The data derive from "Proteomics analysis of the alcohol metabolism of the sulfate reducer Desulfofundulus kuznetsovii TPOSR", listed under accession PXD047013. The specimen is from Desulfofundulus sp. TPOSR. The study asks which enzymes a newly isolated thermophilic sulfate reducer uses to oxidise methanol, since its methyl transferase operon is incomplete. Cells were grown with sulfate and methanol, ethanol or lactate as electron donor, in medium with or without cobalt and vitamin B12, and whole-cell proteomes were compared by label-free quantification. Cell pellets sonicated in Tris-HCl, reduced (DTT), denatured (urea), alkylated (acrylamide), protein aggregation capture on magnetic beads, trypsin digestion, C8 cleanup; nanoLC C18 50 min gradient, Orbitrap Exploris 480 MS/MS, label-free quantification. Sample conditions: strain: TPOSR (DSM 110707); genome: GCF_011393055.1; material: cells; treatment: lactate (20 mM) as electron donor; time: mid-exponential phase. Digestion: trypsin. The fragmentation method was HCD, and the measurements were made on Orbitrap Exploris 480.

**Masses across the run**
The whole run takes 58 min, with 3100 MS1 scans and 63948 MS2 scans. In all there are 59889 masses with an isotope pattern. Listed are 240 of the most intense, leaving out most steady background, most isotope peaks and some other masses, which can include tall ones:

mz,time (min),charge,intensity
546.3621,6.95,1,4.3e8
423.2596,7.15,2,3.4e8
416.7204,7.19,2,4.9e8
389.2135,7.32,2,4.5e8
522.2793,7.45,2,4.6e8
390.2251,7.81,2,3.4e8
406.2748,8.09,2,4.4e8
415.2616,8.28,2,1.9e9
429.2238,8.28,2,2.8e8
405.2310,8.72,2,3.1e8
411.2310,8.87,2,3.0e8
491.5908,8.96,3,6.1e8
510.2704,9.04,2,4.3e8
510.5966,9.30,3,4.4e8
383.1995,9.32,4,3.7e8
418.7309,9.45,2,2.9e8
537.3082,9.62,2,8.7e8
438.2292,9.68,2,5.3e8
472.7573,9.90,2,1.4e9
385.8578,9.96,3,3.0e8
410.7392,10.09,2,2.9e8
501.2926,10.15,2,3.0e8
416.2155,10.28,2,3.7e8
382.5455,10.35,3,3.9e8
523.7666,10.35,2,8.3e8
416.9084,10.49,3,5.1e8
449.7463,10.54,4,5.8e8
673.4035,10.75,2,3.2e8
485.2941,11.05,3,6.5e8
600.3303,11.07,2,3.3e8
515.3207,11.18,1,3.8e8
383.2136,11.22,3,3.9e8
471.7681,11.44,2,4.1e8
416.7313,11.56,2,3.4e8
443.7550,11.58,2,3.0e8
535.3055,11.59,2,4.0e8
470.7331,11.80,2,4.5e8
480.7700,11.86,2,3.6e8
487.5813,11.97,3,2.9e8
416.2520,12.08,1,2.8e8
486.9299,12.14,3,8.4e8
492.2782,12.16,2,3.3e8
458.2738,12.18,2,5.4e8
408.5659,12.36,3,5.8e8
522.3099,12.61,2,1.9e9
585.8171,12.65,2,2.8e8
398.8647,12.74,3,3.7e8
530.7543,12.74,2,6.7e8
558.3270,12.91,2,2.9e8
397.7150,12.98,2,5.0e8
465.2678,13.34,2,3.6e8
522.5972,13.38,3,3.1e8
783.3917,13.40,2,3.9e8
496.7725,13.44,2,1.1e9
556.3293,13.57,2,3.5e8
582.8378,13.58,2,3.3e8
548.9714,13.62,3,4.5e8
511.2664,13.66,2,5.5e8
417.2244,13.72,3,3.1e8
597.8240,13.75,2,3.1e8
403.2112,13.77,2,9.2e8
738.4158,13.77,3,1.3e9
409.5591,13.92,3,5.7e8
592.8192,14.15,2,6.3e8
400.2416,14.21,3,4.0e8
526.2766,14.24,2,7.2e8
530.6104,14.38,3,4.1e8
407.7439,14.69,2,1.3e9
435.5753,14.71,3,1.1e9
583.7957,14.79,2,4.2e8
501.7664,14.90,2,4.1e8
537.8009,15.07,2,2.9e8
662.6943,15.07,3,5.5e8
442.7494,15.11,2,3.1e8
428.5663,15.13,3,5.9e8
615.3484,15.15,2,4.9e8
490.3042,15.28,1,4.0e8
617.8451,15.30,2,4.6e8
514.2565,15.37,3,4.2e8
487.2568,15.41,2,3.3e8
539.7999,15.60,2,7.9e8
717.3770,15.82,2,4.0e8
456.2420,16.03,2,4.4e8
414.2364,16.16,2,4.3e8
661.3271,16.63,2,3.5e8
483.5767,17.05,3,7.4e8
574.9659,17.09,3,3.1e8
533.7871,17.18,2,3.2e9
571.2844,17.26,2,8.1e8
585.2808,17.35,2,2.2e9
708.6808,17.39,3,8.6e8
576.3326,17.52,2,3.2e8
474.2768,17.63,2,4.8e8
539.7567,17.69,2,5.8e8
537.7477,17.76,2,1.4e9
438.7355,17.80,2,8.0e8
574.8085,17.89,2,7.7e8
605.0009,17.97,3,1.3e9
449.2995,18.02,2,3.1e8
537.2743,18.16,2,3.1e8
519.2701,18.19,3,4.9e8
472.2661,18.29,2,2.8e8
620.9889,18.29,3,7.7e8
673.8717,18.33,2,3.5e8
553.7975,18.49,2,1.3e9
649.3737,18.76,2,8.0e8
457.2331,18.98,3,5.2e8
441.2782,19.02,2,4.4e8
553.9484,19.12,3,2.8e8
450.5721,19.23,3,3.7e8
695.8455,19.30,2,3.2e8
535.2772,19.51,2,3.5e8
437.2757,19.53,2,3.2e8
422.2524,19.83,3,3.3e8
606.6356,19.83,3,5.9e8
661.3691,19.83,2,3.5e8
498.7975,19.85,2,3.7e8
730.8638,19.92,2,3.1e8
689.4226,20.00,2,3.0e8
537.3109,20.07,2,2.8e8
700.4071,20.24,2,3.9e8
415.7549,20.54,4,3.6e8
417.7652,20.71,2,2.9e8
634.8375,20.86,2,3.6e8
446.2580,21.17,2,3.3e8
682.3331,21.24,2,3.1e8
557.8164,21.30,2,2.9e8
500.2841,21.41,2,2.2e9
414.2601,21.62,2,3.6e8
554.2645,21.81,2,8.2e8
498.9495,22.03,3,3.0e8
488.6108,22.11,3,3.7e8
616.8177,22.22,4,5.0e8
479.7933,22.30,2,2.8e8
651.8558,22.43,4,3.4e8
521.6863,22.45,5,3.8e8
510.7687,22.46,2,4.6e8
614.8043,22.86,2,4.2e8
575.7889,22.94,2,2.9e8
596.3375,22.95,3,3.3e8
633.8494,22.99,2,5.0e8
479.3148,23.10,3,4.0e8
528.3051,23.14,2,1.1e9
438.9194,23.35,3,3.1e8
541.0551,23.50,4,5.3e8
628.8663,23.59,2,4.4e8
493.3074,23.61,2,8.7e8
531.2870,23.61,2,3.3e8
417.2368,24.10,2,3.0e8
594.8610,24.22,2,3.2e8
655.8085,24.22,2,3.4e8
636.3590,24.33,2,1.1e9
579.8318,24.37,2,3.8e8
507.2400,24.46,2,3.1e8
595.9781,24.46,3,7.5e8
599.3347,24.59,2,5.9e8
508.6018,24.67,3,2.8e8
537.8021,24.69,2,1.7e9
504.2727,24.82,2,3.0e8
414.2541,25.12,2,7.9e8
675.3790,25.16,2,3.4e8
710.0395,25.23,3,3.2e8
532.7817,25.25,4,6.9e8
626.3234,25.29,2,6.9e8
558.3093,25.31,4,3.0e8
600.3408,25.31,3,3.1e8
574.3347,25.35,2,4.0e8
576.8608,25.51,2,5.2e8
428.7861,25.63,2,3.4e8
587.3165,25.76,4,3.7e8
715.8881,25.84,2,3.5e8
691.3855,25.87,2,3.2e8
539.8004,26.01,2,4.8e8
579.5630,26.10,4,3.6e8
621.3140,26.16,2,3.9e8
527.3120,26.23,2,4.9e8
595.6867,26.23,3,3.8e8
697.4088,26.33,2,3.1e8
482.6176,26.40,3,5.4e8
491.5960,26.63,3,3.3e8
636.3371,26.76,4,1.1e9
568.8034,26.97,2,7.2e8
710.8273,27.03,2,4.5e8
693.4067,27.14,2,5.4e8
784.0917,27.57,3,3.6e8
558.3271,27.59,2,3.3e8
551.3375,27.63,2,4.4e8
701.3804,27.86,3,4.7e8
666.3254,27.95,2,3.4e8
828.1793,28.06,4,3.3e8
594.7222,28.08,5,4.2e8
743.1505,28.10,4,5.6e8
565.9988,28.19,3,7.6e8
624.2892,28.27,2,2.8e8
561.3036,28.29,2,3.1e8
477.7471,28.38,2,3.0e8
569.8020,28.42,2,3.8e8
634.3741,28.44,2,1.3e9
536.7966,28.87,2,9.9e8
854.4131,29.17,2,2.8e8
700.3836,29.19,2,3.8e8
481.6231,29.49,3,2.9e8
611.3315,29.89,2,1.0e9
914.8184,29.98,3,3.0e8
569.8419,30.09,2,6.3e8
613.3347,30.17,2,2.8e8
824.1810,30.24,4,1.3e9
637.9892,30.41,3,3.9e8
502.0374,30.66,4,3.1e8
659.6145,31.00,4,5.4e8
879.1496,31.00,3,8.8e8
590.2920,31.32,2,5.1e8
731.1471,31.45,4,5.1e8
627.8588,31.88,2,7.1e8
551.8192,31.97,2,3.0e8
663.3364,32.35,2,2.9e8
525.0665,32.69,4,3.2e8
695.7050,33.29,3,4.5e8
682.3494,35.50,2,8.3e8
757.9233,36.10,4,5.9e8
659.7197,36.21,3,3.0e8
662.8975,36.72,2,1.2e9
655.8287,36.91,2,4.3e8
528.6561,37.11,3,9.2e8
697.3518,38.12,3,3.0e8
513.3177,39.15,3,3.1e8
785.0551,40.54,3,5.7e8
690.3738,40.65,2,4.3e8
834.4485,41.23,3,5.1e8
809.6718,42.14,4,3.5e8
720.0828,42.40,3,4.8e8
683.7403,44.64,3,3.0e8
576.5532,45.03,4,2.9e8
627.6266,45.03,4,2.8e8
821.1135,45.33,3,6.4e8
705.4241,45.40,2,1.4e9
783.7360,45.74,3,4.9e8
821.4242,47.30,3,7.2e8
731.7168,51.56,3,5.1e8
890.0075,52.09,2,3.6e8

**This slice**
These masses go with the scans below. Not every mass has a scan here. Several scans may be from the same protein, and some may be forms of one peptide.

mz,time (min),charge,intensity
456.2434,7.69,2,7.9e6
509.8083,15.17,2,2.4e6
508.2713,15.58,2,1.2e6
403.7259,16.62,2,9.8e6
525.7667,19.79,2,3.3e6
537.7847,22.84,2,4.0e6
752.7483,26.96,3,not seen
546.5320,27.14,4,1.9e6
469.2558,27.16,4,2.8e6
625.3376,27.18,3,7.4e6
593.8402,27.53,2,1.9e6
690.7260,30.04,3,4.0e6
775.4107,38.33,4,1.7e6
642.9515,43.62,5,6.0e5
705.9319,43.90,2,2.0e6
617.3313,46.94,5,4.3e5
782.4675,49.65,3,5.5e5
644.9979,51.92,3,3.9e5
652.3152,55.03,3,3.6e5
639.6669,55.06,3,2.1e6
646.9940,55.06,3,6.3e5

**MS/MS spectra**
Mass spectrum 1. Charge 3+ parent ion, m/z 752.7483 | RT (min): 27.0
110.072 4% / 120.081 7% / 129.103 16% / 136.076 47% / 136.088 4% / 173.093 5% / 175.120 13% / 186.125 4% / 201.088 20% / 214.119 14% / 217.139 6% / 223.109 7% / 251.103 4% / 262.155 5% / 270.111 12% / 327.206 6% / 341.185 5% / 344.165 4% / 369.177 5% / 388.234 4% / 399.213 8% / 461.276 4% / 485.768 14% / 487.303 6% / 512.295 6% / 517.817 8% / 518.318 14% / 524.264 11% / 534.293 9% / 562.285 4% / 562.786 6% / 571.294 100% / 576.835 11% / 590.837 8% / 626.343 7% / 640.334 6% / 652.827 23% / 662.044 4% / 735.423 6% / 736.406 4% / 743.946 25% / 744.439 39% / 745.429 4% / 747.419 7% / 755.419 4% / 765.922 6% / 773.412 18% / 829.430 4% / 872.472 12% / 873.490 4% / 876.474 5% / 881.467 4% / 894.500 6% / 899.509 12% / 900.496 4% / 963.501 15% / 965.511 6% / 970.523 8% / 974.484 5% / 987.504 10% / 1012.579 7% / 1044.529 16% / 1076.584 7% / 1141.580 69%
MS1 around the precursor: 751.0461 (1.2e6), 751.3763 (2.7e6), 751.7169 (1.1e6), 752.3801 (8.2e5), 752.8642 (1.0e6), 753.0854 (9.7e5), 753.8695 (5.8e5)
Explained peaks:
y1 +R: 175.120
y4 +AAA: 388.234
y5 +V: 487.303
y7 +M[+15.9949]I: 747.419
y8 +E: 876.474
y9 +S: 963.501
y10 +L: 1076.584
b2 +VN: 214.119
b3 +I: 327.206
b9: 970.523
b9^2+: 485.768
b10^2+ +P: 534.293
b11^2+ +L: 590.837
b14^2+ +LSE: 755.419
y10-CH4SO: 1012.579
a2: 186.125
imm(H): 110.072
Rank 1: VNIVVHGHNPLLSEM[+15.9949]IVAAAR - secure, 99%
Likely co-fragmented peptide: EAYPGDVFNLHSR [z=2] - b2 201.088, y2 262.155, y3 399.213, y4 512.295, y5 626.343, y6 773.412, y8 987.504, y9 1044.529, y10 1141.580

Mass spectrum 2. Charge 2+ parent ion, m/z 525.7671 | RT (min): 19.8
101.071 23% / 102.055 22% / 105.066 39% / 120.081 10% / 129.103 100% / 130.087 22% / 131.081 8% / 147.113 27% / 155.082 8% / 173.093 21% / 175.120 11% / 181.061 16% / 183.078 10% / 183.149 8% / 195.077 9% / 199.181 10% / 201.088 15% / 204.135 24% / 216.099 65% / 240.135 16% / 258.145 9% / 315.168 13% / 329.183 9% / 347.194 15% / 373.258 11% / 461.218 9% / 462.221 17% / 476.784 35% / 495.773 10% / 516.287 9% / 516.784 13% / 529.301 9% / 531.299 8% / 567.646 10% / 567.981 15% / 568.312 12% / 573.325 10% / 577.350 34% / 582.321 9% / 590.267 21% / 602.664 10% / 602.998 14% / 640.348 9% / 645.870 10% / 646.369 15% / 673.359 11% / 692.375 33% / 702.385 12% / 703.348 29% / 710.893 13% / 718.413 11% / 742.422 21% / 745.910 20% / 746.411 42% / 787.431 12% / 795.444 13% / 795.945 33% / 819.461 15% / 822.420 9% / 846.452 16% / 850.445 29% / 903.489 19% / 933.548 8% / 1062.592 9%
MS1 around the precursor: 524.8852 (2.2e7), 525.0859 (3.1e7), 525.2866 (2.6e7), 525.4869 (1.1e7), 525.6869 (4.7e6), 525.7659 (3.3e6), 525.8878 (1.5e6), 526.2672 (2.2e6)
Explained peaks:
y1 +R: 175.120
y3 +VV: 373.258
y5 +GF: 577.350
y6 +D: 692.375
y8 +GT: 850.445
b2 +EA: 201.088
b2-H2O: 183.078
a1: 102.055
a2: 173.093
imm(F): 120.081
Rank 1: EAGTDGFVVR - secure, 99%

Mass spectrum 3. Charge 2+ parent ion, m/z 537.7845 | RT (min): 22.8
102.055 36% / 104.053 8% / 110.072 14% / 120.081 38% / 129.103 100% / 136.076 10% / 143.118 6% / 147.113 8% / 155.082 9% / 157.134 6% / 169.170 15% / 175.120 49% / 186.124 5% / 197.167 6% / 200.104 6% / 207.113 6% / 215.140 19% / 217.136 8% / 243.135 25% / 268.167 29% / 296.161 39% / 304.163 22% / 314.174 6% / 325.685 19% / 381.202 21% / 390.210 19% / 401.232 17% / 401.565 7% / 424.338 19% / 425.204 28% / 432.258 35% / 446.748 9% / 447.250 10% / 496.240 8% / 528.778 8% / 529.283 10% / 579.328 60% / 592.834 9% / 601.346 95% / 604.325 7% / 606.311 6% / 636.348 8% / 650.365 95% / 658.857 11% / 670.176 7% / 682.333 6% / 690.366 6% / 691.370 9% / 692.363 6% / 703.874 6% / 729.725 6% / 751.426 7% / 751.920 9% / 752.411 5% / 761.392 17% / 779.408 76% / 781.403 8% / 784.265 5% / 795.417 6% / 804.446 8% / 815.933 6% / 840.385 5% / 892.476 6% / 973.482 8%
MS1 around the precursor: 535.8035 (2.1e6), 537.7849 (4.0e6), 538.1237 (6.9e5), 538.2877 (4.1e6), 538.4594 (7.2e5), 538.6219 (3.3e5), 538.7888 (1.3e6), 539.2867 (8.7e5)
Explained peaks:
y1 +R: 175.120
y2 +E: 304.163
y3 +K: 432.258
y4 +F: 579.328
y5 +A: 650.365
y5^2+: 325.685
y6 +E: 779.408
y6^2+: 390.210
y7^2+ +I: 446.748
b3 +[-17.0265]-QAI: 296.161
b4 +E: 425.204
b5 +A: 496.240
y6-H2O: 761.392
y6-H2O^2+: 381.202
a2: 155.082
a3: 268.167
prec-H2O^2+: 528.778
int(IE-CO): 215.140
int(IE): 243.135
int(AIE): 314.174
imm(E): 102.055
imm(F): 120.081
y7^2+ 13C: 447.250
prec-H2O^2+ 13C: 529.283
Rank 1: [-17.0265]-QAIEAFKER - secure, 99%

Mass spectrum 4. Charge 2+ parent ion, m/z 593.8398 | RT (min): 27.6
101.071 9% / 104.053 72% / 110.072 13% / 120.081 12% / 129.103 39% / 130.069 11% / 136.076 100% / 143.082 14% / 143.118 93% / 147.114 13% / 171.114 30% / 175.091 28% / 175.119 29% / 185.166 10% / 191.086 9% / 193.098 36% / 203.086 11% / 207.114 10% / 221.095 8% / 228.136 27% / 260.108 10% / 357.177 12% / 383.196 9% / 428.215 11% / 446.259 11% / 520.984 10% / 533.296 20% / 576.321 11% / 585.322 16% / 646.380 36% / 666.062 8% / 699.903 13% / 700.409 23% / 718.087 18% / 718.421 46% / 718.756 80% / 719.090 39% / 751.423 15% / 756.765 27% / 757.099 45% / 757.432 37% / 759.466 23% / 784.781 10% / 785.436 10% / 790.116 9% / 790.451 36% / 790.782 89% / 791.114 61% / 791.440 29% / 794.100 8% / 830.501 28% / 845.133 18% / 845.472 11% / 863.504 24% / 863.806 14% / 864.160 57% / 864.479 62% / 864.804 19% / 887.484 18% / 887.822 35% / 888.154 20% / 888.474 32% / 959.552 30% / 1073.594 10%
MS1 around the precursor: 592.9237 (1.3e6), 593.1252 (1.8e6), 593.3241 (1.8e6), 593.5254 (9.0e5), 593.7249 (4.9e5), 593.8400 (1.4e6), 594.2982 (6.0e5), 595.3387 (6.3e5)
Explained peaks:
y1 +K: 147.114
y4 +GEL: 446.259
y5 +S: 533.296
y6 +L: 646.380
y7 +I: 759.466
y8 +A: 830.501
y9 +E: 959.552
y10 +N: 1073.594
b2 +LN: 228.136
b3 +E: 357.177
b4 +A: 428.215
y1-H2O: 129.103
prec-NH3^2+: 585.322
Rank 1: LNEAILSGELK - probable, 90%

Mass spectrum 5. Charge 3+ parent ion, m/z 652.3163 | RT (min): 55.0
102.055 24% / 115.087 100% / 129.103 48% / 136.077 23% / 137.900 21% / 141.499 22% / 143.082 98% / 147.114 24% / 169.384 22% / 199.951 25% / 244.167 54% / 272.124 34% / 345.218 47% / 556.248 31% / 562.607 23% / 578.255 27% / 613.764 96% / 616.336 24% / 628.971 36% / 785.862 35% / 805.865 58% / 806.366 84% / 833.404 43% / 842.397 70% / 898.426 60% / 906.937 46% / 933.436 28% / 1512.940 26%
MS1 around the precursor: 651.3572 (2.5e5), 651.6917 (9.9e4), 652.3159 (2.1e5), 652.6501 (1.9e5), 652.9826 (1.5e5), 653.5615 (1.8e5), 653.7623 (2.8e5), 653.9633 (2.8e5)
Explained peaks:
y1 +K: 147.114
y2 +P: 244.167
y3 +T: 345.218
y6 +GVD: 616.336
y14^2+: 785.862
y15^2+ +L: 842.397
y16^2+ +E: 906.937
b2 +AA: 143.082
b3 +E: 272.124
y1-H2O: 129.103
y15-H2O^2+: 833.404
y16-NH3^2+: 898.426
y17-H2O^2+: 933.436
a2: 115.087
imm(E): 102.055
Rank 1: AAELLMLMAEDLGVDTPK + a potassium ion in place of a proton (+37.956 Da) (site open) - uncertain, 40%

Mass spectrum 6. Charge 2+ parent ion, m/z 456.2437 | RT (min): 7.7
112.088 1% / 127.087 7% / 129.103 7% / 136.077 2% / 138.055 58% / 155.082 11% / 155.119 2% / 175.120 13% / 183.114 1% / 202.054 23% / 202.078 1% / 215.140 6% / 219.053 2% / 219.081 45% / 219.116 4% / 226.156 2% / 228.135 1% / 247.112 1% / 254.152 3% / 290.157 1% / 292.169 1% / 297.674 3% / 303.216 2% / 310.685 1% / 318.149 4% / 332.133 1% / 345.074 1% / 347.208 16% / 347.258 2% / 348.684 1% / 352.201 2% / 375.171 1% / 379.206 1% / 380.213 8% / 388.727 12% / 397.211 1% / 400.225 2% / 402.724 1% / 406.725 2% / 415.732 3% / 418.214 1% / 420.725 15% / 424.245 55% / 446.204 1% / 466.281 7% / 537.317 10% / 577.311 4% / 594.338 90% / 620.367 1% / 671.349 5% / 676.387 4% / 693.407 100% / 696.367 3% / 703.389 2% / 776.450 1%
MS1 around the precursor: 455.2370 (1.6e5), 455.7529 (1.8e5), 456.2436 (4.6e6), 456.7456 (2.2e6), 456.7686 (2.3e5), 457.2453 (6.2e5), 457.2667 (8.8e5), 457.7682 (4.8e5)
Explained peaks:
y1 +R: 175.120
y2 +K: 303.216
y3 +Y: 466.281
y4 +A: 537.317
y5 +G: 594.338
y5^2+: 297.674
y6 +V: 693.407
y6^2+: 347.208
y7^2+ +M[+15.9949]: 420.725
b2 +AM[+15.9949]: 219.081
b3 +V: 318.149
b4 +G: 375.171
b5 +A: 446.204
y5-NH3: 577.311
y6-NH3: 676.387
y7-CH4SO: 776.450
y7-CH4SO^2+: 388.727
b2-CH4SO: 155.082
b3-CH4SO: 254.152
a3: 290.157
a5: 418.214
prec-CH4SO^2+: 424.245
int(M[+15.9949]V-CO): 219.116
int(VGA): 228.135
int(M[+15.9949]V): 247.112
int(YK): 292.169
imm(R-NH3): 112.088
imm(Y): 136.077
Rank 1: AM[+15.9949]VGAYKR - secure, 99%

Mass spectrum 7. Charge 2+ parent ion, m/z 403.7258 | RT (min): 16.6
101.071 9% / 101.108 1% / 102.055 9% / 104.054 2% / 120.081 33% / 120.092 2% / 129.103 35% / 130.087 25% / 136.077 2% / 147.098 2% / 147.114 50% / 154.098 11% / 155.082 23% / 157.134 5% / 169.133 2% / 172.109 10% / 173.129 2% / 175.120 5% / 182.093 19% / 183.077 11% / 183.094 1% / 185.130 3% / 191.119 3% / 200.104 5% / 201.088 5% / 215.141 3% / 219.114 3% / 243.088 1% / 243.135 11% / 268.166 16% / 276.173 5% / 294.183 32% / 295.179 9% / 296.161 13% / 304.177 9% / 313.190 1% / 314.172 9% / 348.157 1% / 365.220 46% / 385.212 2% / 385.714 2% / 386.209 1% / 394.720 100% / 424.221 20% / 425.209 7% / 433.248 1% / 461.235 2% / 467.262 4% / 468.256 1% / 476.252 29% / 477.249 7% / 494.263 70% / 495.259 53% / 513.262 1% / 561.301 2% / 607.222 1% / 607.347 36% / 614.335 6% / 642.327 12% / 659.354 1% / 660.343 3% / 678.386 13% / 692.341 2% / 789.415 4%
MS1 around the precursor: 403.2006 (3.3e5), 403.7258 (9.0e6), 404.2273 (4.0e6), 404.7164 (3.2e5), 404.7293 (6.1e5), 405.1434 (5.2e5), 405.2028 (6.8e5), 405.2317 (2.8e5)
Explained peaks:
y1 +K: 147.114
y2 +F: 294.183
y3 +A: 365.220
y4 +E: 494.263
y5 +I: 607.347
y5^2+: 304.177
y6 +A: 678.386
b2 +QA: 200.104
b3 +I: 313.190
b6 +EAF: 660.343
y1-H2O: 129.103
y1-NH3: 130.087
y2-H2O: 276.173
y4-H2O: 476.252
b2-H2O: 182.093
b2-NH3: 183.077
b3-H2O: 295.179
b3-NH3: 296.161
b4-H2O: 424.221
b4-NH3: 425.209
b5-H2O: 495.259
b6-H2O: 642.327
a1: 101.071
a2: 172.109
prec-H2O^2+: 394.720
int(AI-CO): 157.134
int(AI): 185.130
int(AF-CO): 191.119
int(EA): 201.088
int(IE-CO): 215.141
int(AF): 219.114
int(IE): 243.135
int(AIE): 314.172
int(EAF): 348.157
int(AIEA): 385.212
imm(K): 101.108
imm(E): 102.055
imm(F): 120.081
Rank 1: QAIEAFK - secure, 99%

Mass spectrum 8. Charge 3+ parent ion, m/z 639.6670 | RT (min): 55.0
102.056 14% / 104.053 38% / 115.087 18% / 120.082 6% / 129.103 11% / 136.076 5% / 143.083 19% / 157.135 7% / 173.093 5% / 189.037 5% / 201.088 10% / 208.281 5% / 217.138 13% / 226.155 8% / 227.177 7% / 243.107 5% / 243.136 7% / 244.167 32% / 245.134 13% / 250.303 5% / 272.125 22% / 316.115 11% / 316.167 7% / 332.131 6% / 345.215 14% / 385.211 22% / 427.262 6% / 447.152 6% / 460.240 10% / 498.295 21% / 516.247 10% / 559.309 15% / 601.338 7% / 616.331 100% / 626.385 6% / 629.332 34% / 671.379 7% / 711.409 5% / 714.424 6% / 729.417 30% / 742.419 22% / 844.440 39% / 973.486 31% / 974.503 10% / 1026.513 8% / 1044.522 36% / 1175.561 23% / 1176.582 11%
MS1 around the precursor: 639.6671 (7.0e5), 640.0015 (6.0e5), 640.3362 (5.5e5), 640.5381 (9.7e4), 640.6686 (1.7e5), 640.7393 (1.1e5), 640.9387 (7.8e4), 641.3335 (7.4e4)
Explained peaks:
y2 +PK: 244.167
y3 +T: 345.215
y4 +D: 460.240
y5 +V: 559.309
y6 +G: 616.331
y7 +L: 729.417
y8 +D: 844.440
y9 +E: 973.486
y10 +A: 1044.522
y11 +M: 1175.561
b2 +AA: 143.083
b3 +E: 272.125
b4 +L: 385.211
b5 +L: 498.295
b6 +M: 629.332
b7 +L: 742.419
y1-H2O: 129.103
y2-H2O: 226.155
y7-H2O: 711.409
y10-H2O: 1026.513
a2: 115.087
a6: 601.338
a7: 714.424
int(AE-CO): 173.093
int(AE): 201.088
int(LM-CO): 217.138
int(LL): 227.177
int(EL): 243.136
int(LM): 245.134
int(AED): 316.115
int(MAED): 447.152
imm(E): 102.056
imm(M): 104.053
Rank 1: AAELLMLMAEDLGVDTPK - secure, 99%

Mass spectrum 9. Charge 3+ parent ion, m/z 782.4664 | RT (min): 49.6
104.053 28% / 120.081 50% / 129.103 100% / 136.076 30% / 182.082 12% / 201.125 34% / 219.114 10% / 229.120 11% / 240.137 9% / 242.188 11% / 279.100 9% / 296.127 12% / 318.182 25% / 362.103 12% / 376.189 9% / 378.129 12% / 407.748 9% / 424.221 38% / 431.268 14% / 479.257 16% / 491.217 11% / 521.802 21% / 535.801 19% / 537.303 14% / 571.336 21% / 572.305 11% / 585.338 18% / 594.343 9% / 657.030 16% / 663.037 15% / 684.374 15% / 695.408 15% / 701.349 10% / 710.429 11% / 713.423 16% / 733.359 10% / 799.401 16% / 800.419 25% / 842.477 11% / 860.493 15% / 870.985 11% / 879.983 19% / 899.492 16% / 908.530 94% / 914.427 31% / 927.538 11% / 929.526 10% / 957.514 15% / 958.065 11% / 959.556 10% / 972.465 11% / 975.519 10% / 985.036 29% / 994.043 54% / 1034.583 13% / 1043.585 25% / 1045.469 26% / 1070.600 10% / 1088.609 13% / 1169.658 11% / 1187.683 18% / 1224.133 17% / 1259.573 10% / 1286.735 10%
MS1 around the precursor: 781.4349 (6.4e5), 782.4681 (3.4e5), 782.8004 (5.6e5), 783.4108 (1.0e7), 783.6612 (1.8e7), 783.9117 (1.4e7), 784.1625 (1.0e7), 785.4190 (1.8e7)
Explained peaks:
y14^2+: 710.429
y18^2+: 908.530
y19^2+ +V: 958.065
b2 +AF: 219.114
b3 +V: 318.182
b4 +L: 431.268
imm(F): 120.081
Rank 1: AFVLVPLADLAPDLVIPGRGGVR - uncertain, 60%

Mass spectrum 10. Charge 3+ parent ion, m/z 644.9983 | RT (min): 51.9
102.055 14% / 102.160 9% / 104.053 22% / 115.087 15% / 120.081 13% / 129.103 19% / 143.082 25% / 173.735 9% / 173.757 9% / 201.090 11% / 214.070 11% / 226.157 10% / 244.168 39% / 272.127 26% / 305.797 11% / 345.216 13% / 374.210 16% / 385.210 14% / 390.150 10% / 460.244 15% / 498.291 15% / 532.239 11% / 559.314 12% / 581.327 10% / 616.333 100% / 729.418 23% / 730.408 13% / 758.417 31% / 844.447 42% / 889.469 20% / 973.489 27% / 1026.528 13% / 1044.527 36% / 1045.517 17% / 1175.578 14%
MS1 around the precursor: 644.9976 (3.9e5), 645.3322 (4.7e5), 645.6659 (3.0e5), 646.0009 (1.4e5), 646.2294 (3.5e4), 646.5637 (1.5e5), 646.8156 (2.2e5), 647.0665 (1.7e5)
Relative to scan 8, this peptide measures about 15.99 Da heavier. The peaks in common include scan 8's y4, y5, y6, y7, y8, y9, y10 and y11. Shifted by that mass: that scan's b7 to 758.417.
Explained peaks:
y2 +PK: 244.168
y3 +T: 345.216
y4 +D: 460.244
y5 +V: 559.314
y6 +G: 616.333
y7 +L: 729.418
y8 +D: 844.447
y9 +E: 973.489
y10 +A: 1044.527
y11 +M: 1175.578
b2 +AA: 143.082
b3 +E: 272.127
b4 +L: 385.210
b5 +L: 498.291
b7 +M[+15.9949]L: 758.417
b8 +M: 889.469
y1-H2O: 129.103
y2-H2O: 226.157
y10-H2O: 1026.528
a2: 115.087
int(AE): 201.090
imm(E): 102.055
imm(M): 104.053
Rank 1: AAELLM[+15.9949]LMAEDLGVDTPK - secure, 98%

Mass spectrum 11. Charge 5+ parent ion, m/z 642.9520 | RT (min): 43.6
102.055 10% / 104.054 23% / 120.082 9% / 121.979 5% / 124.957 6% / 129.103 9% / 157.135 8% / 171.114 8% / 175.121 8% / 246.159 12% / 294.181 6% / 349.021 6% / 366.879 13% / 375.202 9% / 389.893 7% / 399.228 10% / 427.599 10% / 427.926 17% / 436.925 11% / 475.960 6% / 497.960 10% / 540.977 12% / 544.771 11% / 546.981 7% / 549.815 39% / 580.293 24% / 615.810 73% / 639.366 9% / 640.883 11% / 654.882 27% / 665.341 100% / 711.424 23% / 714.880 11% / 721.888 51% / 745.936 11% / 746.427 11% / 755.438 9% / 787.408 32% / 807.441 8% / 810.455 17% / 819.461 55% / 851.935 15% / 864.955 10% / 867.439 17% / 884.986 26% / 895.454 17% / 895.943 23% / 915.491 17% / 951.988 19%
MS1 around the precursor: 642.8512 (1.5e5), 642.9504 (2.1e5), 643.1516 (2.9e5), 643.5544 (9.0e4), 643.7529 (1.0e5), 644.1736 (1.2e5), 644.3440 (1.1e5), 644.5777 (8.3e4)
Explained peaks:
y1 +R: 175.121
y2 +A: 246.159
y3 +E: 375.202
y9^2+: 544.771
y10^2+ +A: 580.293
y11^2+ +A: 615.810
y12^2+ +V: 665.341
y13^2+ +I: 721.888
y14^2+ +M: 787.408
y15^2+ +E: 851.935
y16^2+ +S: 895.454
y17^2+ +L: 951.988
b10^2+: 549.815
b10^3+: 366.879
b11^3+ +P: 399.228
b12^2+ +L: 654.882
b12^3+: 436.925
b13^2+ +L: 711.424
b15^2+ +SE: 819.461
b16^2+ +M: 884.986
b14-H2O^2+: 745.936
b14-NH3^2+: 746.427
b15-H2O^2+: 810.455
int(VA): 171.114
imm(E): 102.055
imm(M): 104.054
Rank 1: KVNIVVHGHNPLLSEMIVAAARELEDEAR - secure, 99%

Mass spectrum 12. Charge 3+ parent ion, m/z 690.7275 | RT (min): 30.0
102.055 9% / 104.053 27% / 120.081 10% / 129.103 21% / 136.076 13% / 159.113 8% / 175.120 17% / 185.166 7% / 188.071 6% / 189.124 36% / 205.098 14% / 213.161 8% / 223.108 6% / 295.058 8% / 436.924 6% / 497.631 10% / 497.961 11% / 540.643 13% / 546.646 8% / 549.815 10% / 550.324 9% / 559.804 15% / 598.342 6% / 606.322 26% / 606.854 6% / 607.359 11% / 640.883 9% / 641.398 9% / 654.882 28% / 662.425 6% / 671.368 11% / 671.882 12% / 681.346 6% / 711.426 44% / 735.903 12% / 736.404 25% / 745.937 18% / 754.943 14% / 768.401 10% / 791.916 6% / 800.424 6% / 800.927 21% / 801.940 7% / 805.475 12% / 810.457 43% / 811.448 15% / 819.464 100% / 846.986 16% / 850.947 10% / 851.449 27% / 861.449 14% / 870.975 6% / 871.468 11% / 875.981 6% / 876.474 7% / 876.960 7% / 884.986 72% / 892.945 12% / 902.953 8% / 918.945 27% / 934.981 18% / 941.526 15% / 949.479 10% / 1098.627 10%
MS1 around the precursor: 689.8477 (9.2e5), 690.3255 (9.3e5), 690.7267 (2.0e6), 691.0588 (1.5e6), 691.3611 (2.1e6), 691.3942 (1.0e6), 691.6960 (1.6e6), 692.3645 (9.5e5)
Against scan 11, the neutral mass is about 1140.56 Da lighter. Shared peaks include scan 11's b10^2+, b12^2+, b13^2+, b15^2+ and b16^2+.
Explained peaks:
y2 +VA: 189.124
b10: 1098.627
b10^2+: 549.815
b11^2+ +P: 598.342
b12^2+ +L: 654.882
b13^2+ +L: 711.426
b14^2+ +S: 754.943
b15^2+ +E: 819.464
b16^2+ +M: 884.986
b17^2+ +I: 941.526
b14-H2O^2+: 745.937
b15-H2O^2+: 810.457
b16-H2O^2+: 875.981
b16-NH3^2+: 876.474
int(IV-CO): 185.166
int(IV): 213.161
imm(E): 102.055
imm(M): 104.053
Rank 1: KVNIVVHGHNPLLSEMIVA - probable, 90%

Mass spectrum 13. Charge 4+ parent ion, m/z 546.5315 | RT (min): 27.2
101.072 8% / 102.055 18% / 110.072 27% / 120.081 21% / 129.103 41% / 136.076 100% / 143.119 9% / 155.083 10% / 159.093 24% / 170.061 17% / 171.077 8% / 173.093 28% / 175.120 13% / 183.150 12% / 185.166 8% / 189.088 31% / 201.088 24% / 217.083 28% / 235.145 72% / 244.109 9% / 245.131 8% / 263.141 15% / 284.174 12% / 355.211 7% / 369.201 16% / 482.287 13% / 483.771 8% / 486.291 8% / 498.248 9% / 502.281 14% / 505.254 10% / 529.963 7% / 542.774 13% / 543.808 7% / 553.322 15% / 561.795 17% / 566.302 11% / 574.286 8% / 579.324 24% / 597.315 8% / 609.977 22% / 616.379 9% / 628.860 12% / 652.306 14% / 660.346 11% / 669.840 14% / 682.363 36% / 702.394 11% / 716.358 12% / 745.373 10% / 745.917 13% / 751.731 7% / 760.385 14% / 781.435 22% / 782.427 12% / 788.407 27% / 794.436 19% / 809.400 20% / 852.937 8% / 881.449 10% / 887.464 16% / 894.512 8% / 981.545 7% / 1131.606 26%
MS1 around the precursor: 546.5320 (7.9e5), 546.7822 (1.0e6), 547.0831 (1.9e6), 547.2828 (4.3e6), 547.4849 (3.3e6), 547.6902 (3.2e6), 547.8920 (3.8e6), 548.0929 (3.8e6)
Explained peaks:
y1 +R: 175.120
y3 +GH: 369.201
y4 +L: 482.287
y5 +A: 553.322
y6 +E: 682.363
y7 +V: 781.435
y8 +L: 894.512
y9 +S: 981.545
b2 +AE: 201.088
a2: 173.093
imm(E): 102.055
imm(H): 110.072
Rank 1: AEAEKISATDDASLVEALGHR - probable, 90%

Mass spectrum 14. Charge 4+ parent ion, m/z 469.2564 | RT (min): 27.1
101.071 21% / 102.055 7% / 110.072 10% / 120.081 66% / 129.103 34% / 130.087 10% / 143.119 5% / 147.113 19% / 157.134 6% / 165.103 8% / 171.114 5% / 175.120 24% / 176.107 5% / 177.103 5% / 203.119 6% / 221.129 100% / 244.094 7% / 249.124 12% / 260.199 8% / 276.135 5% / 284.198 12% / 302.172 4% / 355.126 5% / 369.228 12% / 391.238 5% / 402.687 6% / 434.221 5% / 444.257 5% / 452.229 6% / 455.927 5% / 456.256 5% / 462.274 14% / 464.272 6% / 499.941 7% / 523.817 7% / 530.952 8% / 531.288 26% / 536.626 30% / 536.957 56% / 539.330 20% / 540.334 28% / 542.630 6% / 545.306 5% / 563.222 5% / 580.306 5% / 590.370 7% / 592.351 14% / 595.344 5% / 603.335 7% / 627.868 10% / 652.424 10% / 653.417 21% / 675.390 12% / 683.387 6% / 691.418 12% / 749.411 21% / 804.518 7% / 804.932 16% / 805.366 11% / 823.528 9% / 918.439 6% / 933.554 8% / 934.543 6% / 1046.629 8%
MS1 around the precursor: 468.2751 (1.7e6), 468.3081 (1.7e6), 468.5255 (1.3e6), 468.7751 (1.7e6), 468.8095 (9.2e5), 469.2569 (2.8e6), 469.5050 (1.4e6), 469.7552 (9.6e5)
Explained peaks:
y1 +K: 147.113
y2 +L: 260.199
y3 +M: 391.238
y4 +A: 462.274
y5 +K: 590.370
y6 +T: 691.418
y8 +EI: 933.554
y9 +L: 1046.629
y9^2+: 523.817
y10^2+ +H: 592.351
y11^2+ +A: 627.868
y13^2+ +DQ: 749.411
y13^3+: 499.941
y14^3+ +Q: 542.630
b2 +TF: 249.124
y1-H2O: 129.103
y1-NH3: 130.087
y12-NH3^2+: 683.387
y14-NH3^2+: 804.932
a2: 221.129
int(QD): 244.094
int(FQ): 276.135
imm(Q): 101.071
imm(E): 102.055
imm(H): 110.072
imm(F): 120.081
Rank 1: TFQDQAHLEITKAMLK - probable, 90%

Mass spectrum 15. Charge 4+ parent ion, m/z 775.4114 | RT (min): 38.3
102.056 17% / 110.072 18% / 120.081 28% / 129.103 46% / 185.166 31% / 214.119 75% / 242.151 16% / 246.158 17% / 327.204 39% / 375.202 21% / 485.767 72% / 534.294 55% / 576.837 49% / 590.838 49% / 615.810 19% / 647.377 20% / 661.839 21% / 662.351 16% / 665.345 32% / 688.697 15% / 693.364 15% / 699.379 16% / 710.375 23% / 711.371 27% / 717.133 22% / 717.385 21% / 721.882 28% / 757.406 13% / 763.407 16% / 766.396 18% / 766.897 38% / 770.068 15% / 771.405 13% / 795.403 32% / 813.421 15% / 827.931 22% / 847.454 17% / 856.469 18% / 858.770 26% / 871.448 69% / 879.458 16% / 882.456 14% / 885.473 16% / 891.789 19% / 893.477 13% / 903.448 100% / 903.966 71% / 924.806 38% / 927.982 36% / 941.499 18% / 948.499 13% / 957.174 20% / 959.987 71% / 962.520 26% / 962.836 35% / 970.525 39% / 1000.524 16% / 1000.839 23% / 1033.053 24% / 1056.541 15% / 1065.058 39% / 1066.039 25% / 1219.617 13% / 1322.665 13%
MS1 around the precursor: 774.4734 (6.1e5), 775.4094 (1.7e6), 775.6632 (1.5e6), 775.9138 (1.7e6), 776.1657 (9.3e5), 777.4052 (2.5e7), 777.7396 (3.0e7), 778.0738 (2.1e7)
Relative to scan 1, the neutral mass is about 842.39 Da heavier. Shared peaks include scan 1's b2, b3, b9, b9^2+, b10^2+ and b11^2+.
Explained peaks:
y2 +AR: 246.158
y3 +E: 375.202
y11^2+: 615.810
y12^2+ +V: 665.345
y13^2+ +I: 721.882
y14^2+ +M[+15.9949]: 795.403
y16^2+ +SE: 903.448
y17^2+ +L: 959.987
y19^2+ +PL: 1065.058
y19^3+: 710.375
y23^3+: 858.770
y24^3+ +V: 891.789
y25^3+ +V: 924.806
y26^3+ +I: 962.520
y27^3+ +N: 1000.524
b2 +VN: 214.119
b3 +I: 327.204
b9: 970.525
b9^2+: 485.767
b10^2+ +P: 534.294
b11^2+ +L: 590.838
b12^2+ +L: 647.377
b16^2+: 885.473
y14-CH4SO^2+: 763.407
y16-CH4SO^2+: 871.448
y17-CH4SO^2+: 927.982
y19-NH3^2+: 1056.541
b20-NH3^2+: 1033.053
int(VAA): 242.151
imm(E): 102.056
imm(H): 110.072
Rank 1: VNIVVHGHNPLLSEM[+15.9949]IVAAARELEDEAR - secure, 99%

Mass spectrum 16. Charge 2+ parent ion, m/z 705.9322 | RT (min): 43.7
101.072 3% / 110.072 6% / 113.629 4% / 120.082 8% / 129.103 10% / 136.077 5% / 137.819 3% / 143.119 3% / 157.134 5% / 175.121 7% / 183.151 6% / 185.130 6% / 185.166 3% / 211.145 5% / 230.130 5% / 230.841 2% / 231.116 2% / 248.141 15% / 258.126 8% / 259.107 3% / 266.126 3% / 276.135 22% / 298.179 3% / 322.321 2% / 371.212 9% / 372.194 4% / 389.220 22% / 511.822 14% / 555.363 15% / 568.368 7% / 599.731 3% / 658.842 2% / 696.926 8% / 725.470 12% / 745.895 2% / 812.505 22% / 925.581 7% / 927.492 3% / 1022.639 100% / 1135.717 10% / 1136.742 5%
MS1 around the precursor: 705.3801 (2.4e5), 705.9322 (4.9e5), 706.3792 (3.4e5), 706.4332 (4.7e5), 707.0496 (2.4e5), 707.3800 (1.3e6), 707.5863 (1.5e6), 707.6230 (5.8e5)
Explained peaks:
y1 +R: 175.121
y5: 555.363
y7 +GL: 725.470
y8 +S: 812.505
y9 +L: 925.581
y10 +P: 1022.639
y10^2+: 511.822
y11 +L: 1135.717
y11^2+: 568.368
b2 +QF: 276.135
b3 +L: 389.220
b2-H2O: 258.126
b2-NH3: 259.107
b3-H2O: 371.212
b3-NH3: 372.194
a1: 101.072
a2: 248.141
prec-H2O^2+: 696.926
int(LA-CO): 157.134
int(LP-CO): 183.151
int(LA): 185.130
int(LP): 211.145
int(PLS): 298.179
imm(F): 120.082
Rank 1: QFLPLSGLPVLAR - secure, 99%

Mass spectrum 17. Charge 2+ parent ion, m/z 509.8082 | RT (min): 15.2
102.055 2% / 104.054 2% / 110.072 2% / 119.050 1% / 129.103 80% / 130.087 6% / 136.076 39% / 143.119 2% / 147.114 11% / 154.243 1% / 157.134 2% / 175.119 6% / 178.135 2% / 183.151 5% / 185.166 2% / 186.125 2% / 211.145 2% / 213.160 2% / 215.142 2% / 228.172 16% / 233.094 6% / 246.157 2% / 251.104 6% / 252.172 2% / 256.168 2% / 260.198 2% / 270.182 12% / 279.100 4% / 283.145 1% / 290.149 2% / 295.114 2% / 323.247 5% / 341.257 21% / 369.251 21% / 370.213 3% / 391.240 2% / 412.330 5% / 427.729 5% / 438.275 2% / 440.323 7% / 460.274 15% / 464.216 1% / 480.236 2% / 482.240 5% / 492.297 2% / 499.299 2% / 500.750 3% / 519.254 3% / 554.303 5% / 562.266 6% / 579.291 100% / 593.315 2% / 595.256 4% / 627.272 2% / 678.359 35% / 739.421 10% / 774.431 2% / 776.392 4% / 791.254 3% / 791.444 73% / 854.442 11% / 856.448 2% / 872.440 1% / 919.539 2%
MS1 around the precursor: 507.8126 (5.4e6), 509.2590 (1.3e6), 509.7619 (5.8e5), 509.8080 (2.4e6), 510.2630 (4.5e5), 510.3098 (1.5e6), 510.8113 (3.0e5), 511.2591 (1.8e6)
Explained peaks:
y1 +R: 175.119
y4 +GSY: 482.240
y5 +P: 579.291
y5^2+: 290.149
y6 +V: 678.359
y7 +L: 791.444
y8 +K: 919.539
y8^2+: 460.274
b2 +VK: 228.172
b3 +L: 341.257
b4 +V: 440.323
y5-NH3: 562.266
b2-NH3: 211.145
b3-H2O: 323.247
a4: 412.330
int(LV-CO): 185.166
int(LV): 213.160
int(SY-H2O): 233.094
int(SY): 251.104
imm(Y): 136.076
Rank 1: VKLVPGSYR - secure, 99%

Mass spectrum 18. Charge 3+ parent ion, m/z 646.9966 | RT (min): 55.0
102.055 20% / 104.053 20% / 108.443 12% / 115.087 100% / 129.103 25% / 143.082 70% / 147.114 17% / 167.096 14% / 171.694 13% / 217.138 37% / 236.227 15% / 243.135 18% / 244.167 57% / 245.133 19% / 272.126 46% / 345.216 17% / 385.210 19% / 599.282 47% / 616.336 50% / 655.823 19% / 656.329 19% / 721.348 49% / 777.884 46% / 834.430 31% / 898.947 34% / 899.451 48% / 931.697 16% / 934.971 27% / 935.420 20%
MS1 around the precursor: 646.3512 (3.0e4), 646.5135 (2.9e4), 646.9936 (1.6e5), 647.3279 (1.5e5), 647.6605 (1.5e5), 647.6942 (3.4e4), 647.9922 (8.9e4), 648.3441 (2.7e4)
Relative to scan 8, the neutral mass is about 21.99 Da heavier. The peaks in common include scan 8's b2, b3, b4, y2, y3 and y6.
Explained peaks:
y1 +K: 147.114
y2 +P: 244.167
y3 +T: 345.216
y6 +GVD: 616.336
y11^2+: 599.282
y12^2+ +L: 655.823
y13^2+ +M: 721.348
y14^2+ +L: 777.884
y15^2+ +L: 834.430
y16^2+ +E: 898.947
b2 +AA: 143.082
b3 +E: 272.126
b4 +L: 385.210
y1-H2O: 129.103
a2: 115.087
int(LM-CO): 217.138
int(EL): 243.135
int(LM): 245.133
imm(E): 102.055
imm(M): 104.053
y12^2+ 13C: 656.329
y16^2+ 13C: 899.451
Rank 1: AAELLMLMAEDLGVDTPK, carrying a sodium ion in place of a proton (+21.982 Da) at an undetermined site - probable, 90%

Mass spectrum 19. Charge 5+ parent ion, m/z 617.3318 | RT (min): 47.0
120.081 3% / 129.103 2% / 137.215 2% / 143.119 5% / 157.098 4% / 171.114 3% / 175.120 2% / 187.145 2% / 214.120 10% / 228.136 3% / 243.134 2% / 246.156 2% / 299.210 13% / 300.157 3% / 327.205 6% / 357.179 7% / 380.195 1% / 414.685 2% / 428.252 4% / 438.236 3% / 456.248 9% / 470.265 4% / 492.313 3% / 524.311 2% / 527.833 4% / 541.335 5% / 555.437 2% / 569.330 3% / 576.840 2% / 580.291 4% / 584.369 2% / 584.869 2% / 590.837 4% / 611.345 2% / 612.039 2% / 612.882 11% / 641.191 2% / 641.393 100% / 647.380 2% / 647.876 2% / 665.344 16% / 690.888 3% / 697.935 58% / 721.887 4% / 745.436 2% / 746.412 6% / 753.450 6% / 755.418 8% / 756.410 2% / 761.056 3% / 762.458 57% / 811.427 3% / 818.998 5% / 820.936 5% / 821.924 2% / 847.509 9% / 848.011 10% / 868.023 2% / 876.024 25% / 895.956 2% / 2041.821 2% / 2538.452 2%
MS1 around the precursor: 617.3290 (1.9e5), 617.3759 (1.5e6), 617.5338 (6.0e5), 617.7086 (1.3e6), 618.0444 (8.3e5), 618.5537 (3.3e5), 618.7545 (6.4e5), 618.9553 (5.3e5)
Compared with scan 15, the neutral mass is about 15.99 Da lighter. Recurring here: scan 15's b2, b3, b11^2+, b12^2+, y2, y12^2+ and y13^2+.
Explained peaks:
y1 +R: 175.120
y2 +A: 246.156
y10^2+: 580.291
y12^2+ +VA: 665.344
y13^2+ +I: 721.887
b2 +VN: 214.120
b3 +I: 327.205
b11^2+: 590.837
b12^2+ +L: 647.380
b13^2+ +S: 690.888
b14^2+ +E: 755.418
b15^2+ +M: 820.936
b14-H2O^2+: 746.412
a3: 299.210
b12^2+ 13C: 647.876
Rank 1: VNIVVHGHNPLLSEMIVAAARELEDEAR - probable, 90%

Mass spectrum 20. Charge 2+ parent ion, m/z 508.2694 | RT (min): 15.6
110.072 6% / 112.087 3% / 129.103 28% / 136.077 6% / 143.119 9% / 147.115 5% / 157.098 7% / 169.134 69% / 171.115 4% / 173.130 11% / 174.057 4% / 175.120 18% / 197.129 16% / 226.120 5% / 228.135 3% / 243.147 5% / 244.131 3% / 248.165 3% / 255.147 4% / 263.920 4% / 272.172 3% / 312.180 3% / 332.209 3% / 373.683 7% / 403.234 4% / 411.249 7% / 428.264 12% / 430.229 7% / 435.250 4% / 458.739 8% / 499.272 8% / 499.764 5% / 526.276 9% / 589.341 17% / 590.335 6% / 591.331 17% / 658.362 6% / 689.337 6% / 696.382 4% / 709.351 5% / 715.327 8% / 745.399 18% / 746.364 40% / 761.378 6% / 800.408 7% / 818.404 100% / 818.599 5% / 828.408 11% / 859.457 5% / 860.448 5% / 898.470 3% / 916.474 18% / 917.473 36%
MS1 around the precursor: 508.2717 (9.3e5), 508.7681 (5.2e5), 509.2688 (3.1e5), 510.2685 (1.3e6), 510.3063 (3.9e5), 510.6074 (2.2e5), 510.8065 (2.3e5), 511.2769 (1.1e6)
Explained peaks:
y1 +R: 175.120
y2 +H: 312.180
y3 +V: 411.249
y4 +D: 526.276
y5 +Y: 689.337
y6 +G: 746.364
y6^2+: 373.683
y7 +L: 859.457
y7^2+: 430.229
y8 +G: 916.474
y8^2+: 458.739
b2 +VG: 157.098
y8-H2O: 898.470
a2: 129.103
prec-H2O^2+: 499.272
prec-NH3^2+: 499.764
int(GLG): 228.135
imm(H): 110.072
imm(R-NH3): 112.087
imm(Y): 136.077
Rank 1: VGLGYDVHR - probable, 90%

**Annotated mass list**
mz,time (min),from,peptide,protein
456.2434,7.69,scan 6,AM[+15.9949]VGAYKR,Probable membrane transporter protein (A0A1M6APR0)
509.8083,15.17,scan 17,VKLVPGSYR,ispDF
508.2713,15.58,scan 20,VGLGYDVHR,ispDF
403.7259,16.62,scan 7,QAIEAFK,Carbon monoxide dehydrogenase (A0A1M6DNC7)
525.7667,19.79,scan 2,EAGTDGFVVR,ispDF
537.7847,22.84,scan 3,[-17.0265]-QAIEAFKER,Carbon monoxide dehydrogenase (A0A1M6DNC7)
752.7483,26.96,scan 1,VNIVVHGHNPLLSEM[+15.9949]IVAAAR,Carbon monoxide dehydrogenase (A0A1M6DNC7)
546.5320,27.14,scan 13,AEAEKISATDDASLVEALGHR,ispDF
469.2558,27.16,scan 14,TFQDQAHLEITKAMLK,Carbon monoxide dehydrogenase (A0A1M6DNC7)
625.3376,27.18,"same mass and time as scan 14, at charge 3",TFQDQAHLEITKAMLK,Carbon monoxide dehydrogenase (A0A1M6DNC7)
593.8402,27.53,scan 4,LNEAILSGELK,Carbon monoxide dehydrogenase (A0A1M6DNC7)
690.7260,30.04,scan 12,KVNIVVHGHNPLLSEMIVA,Carbon monoxide dehydrogenase (A0A1M6DNC7)
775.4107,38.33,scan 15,VNIVVHGHNPLLSEM[+15.9949]IVAAARELEDEAR,Carbon monoxide dehydrogenase (A0A1M6DNC7)
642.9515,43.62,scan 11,KVNIVVHGHNPLLSEMIVAAARELEDEAR,Carbon monoxide dehydrogenase (A0A1M6DNC7)
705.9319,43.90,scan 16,QFLPLSGLPVLAR,ispDF
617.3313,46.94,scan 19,VNIVVHGHNPLLSEMIVAAARELEDEAR,Carbon monoxide dehydrogenase (A0A1M6DNC7)
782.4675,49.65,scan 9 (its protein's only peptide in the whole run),AFVLVPLADLAPDLVIPGRGGVR (uncertain),"2-amino-4-hydroxy-6-hydroxymethyldihydropteridine diphosphokinase (A0A1M6DYJ8), if the peptide is right (rests on one peptide)"
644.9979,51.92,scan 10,AAELLM[+15.9949]LMAEDLGVDTPK,Carbon monoxide dehydrogenase (A0A1M6DNC7)
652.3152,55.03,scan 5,AAELLMLMAEDLGVDTPK + a potassium ion in place of a proton (+37.956 Da) (site open) (only a guess),"Carbon monoxide dehydrogenase (A0A1M6DNC7), if the peptide is right"
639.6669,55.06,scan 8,AAELLMLMAEDLGVDTPK,Carbon monoxide dehydrogenase (A0A1M6DNC7)
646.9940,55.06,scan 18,"AAELLMLMAEDLGVDTPK, carrying a sodium ion in place of a proton (+21.982 Da) at an undetermined site",Carbon monoxide dehydrogenase (A0A1M6DNC7)

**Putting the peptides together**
- Scans 1, 3, 4, 7, 8, 10, 11, 12, 14, 15, 18 and 19: 9 peptides of Carbon monoxide dehydrogenase (SAMN02745219_00981, A0A1M6DNC7, Desulfofundulus thermosubterraneus). These scans cover residues 276-304, 404-412, 451-461, 474-489 and 555-572 of its 673 residues. Scan 5 may belong here too.
- Scans 2, 13, 16, 17 and 20: 5 peptides of Bifunctional enzyme IspD/IspF (ispDF, A0A1M6G339, Desulfofundulus thermosubterraneus). These scans cover residues 24-36, 143-152, 180-209 and 241-249 of its 395 residues.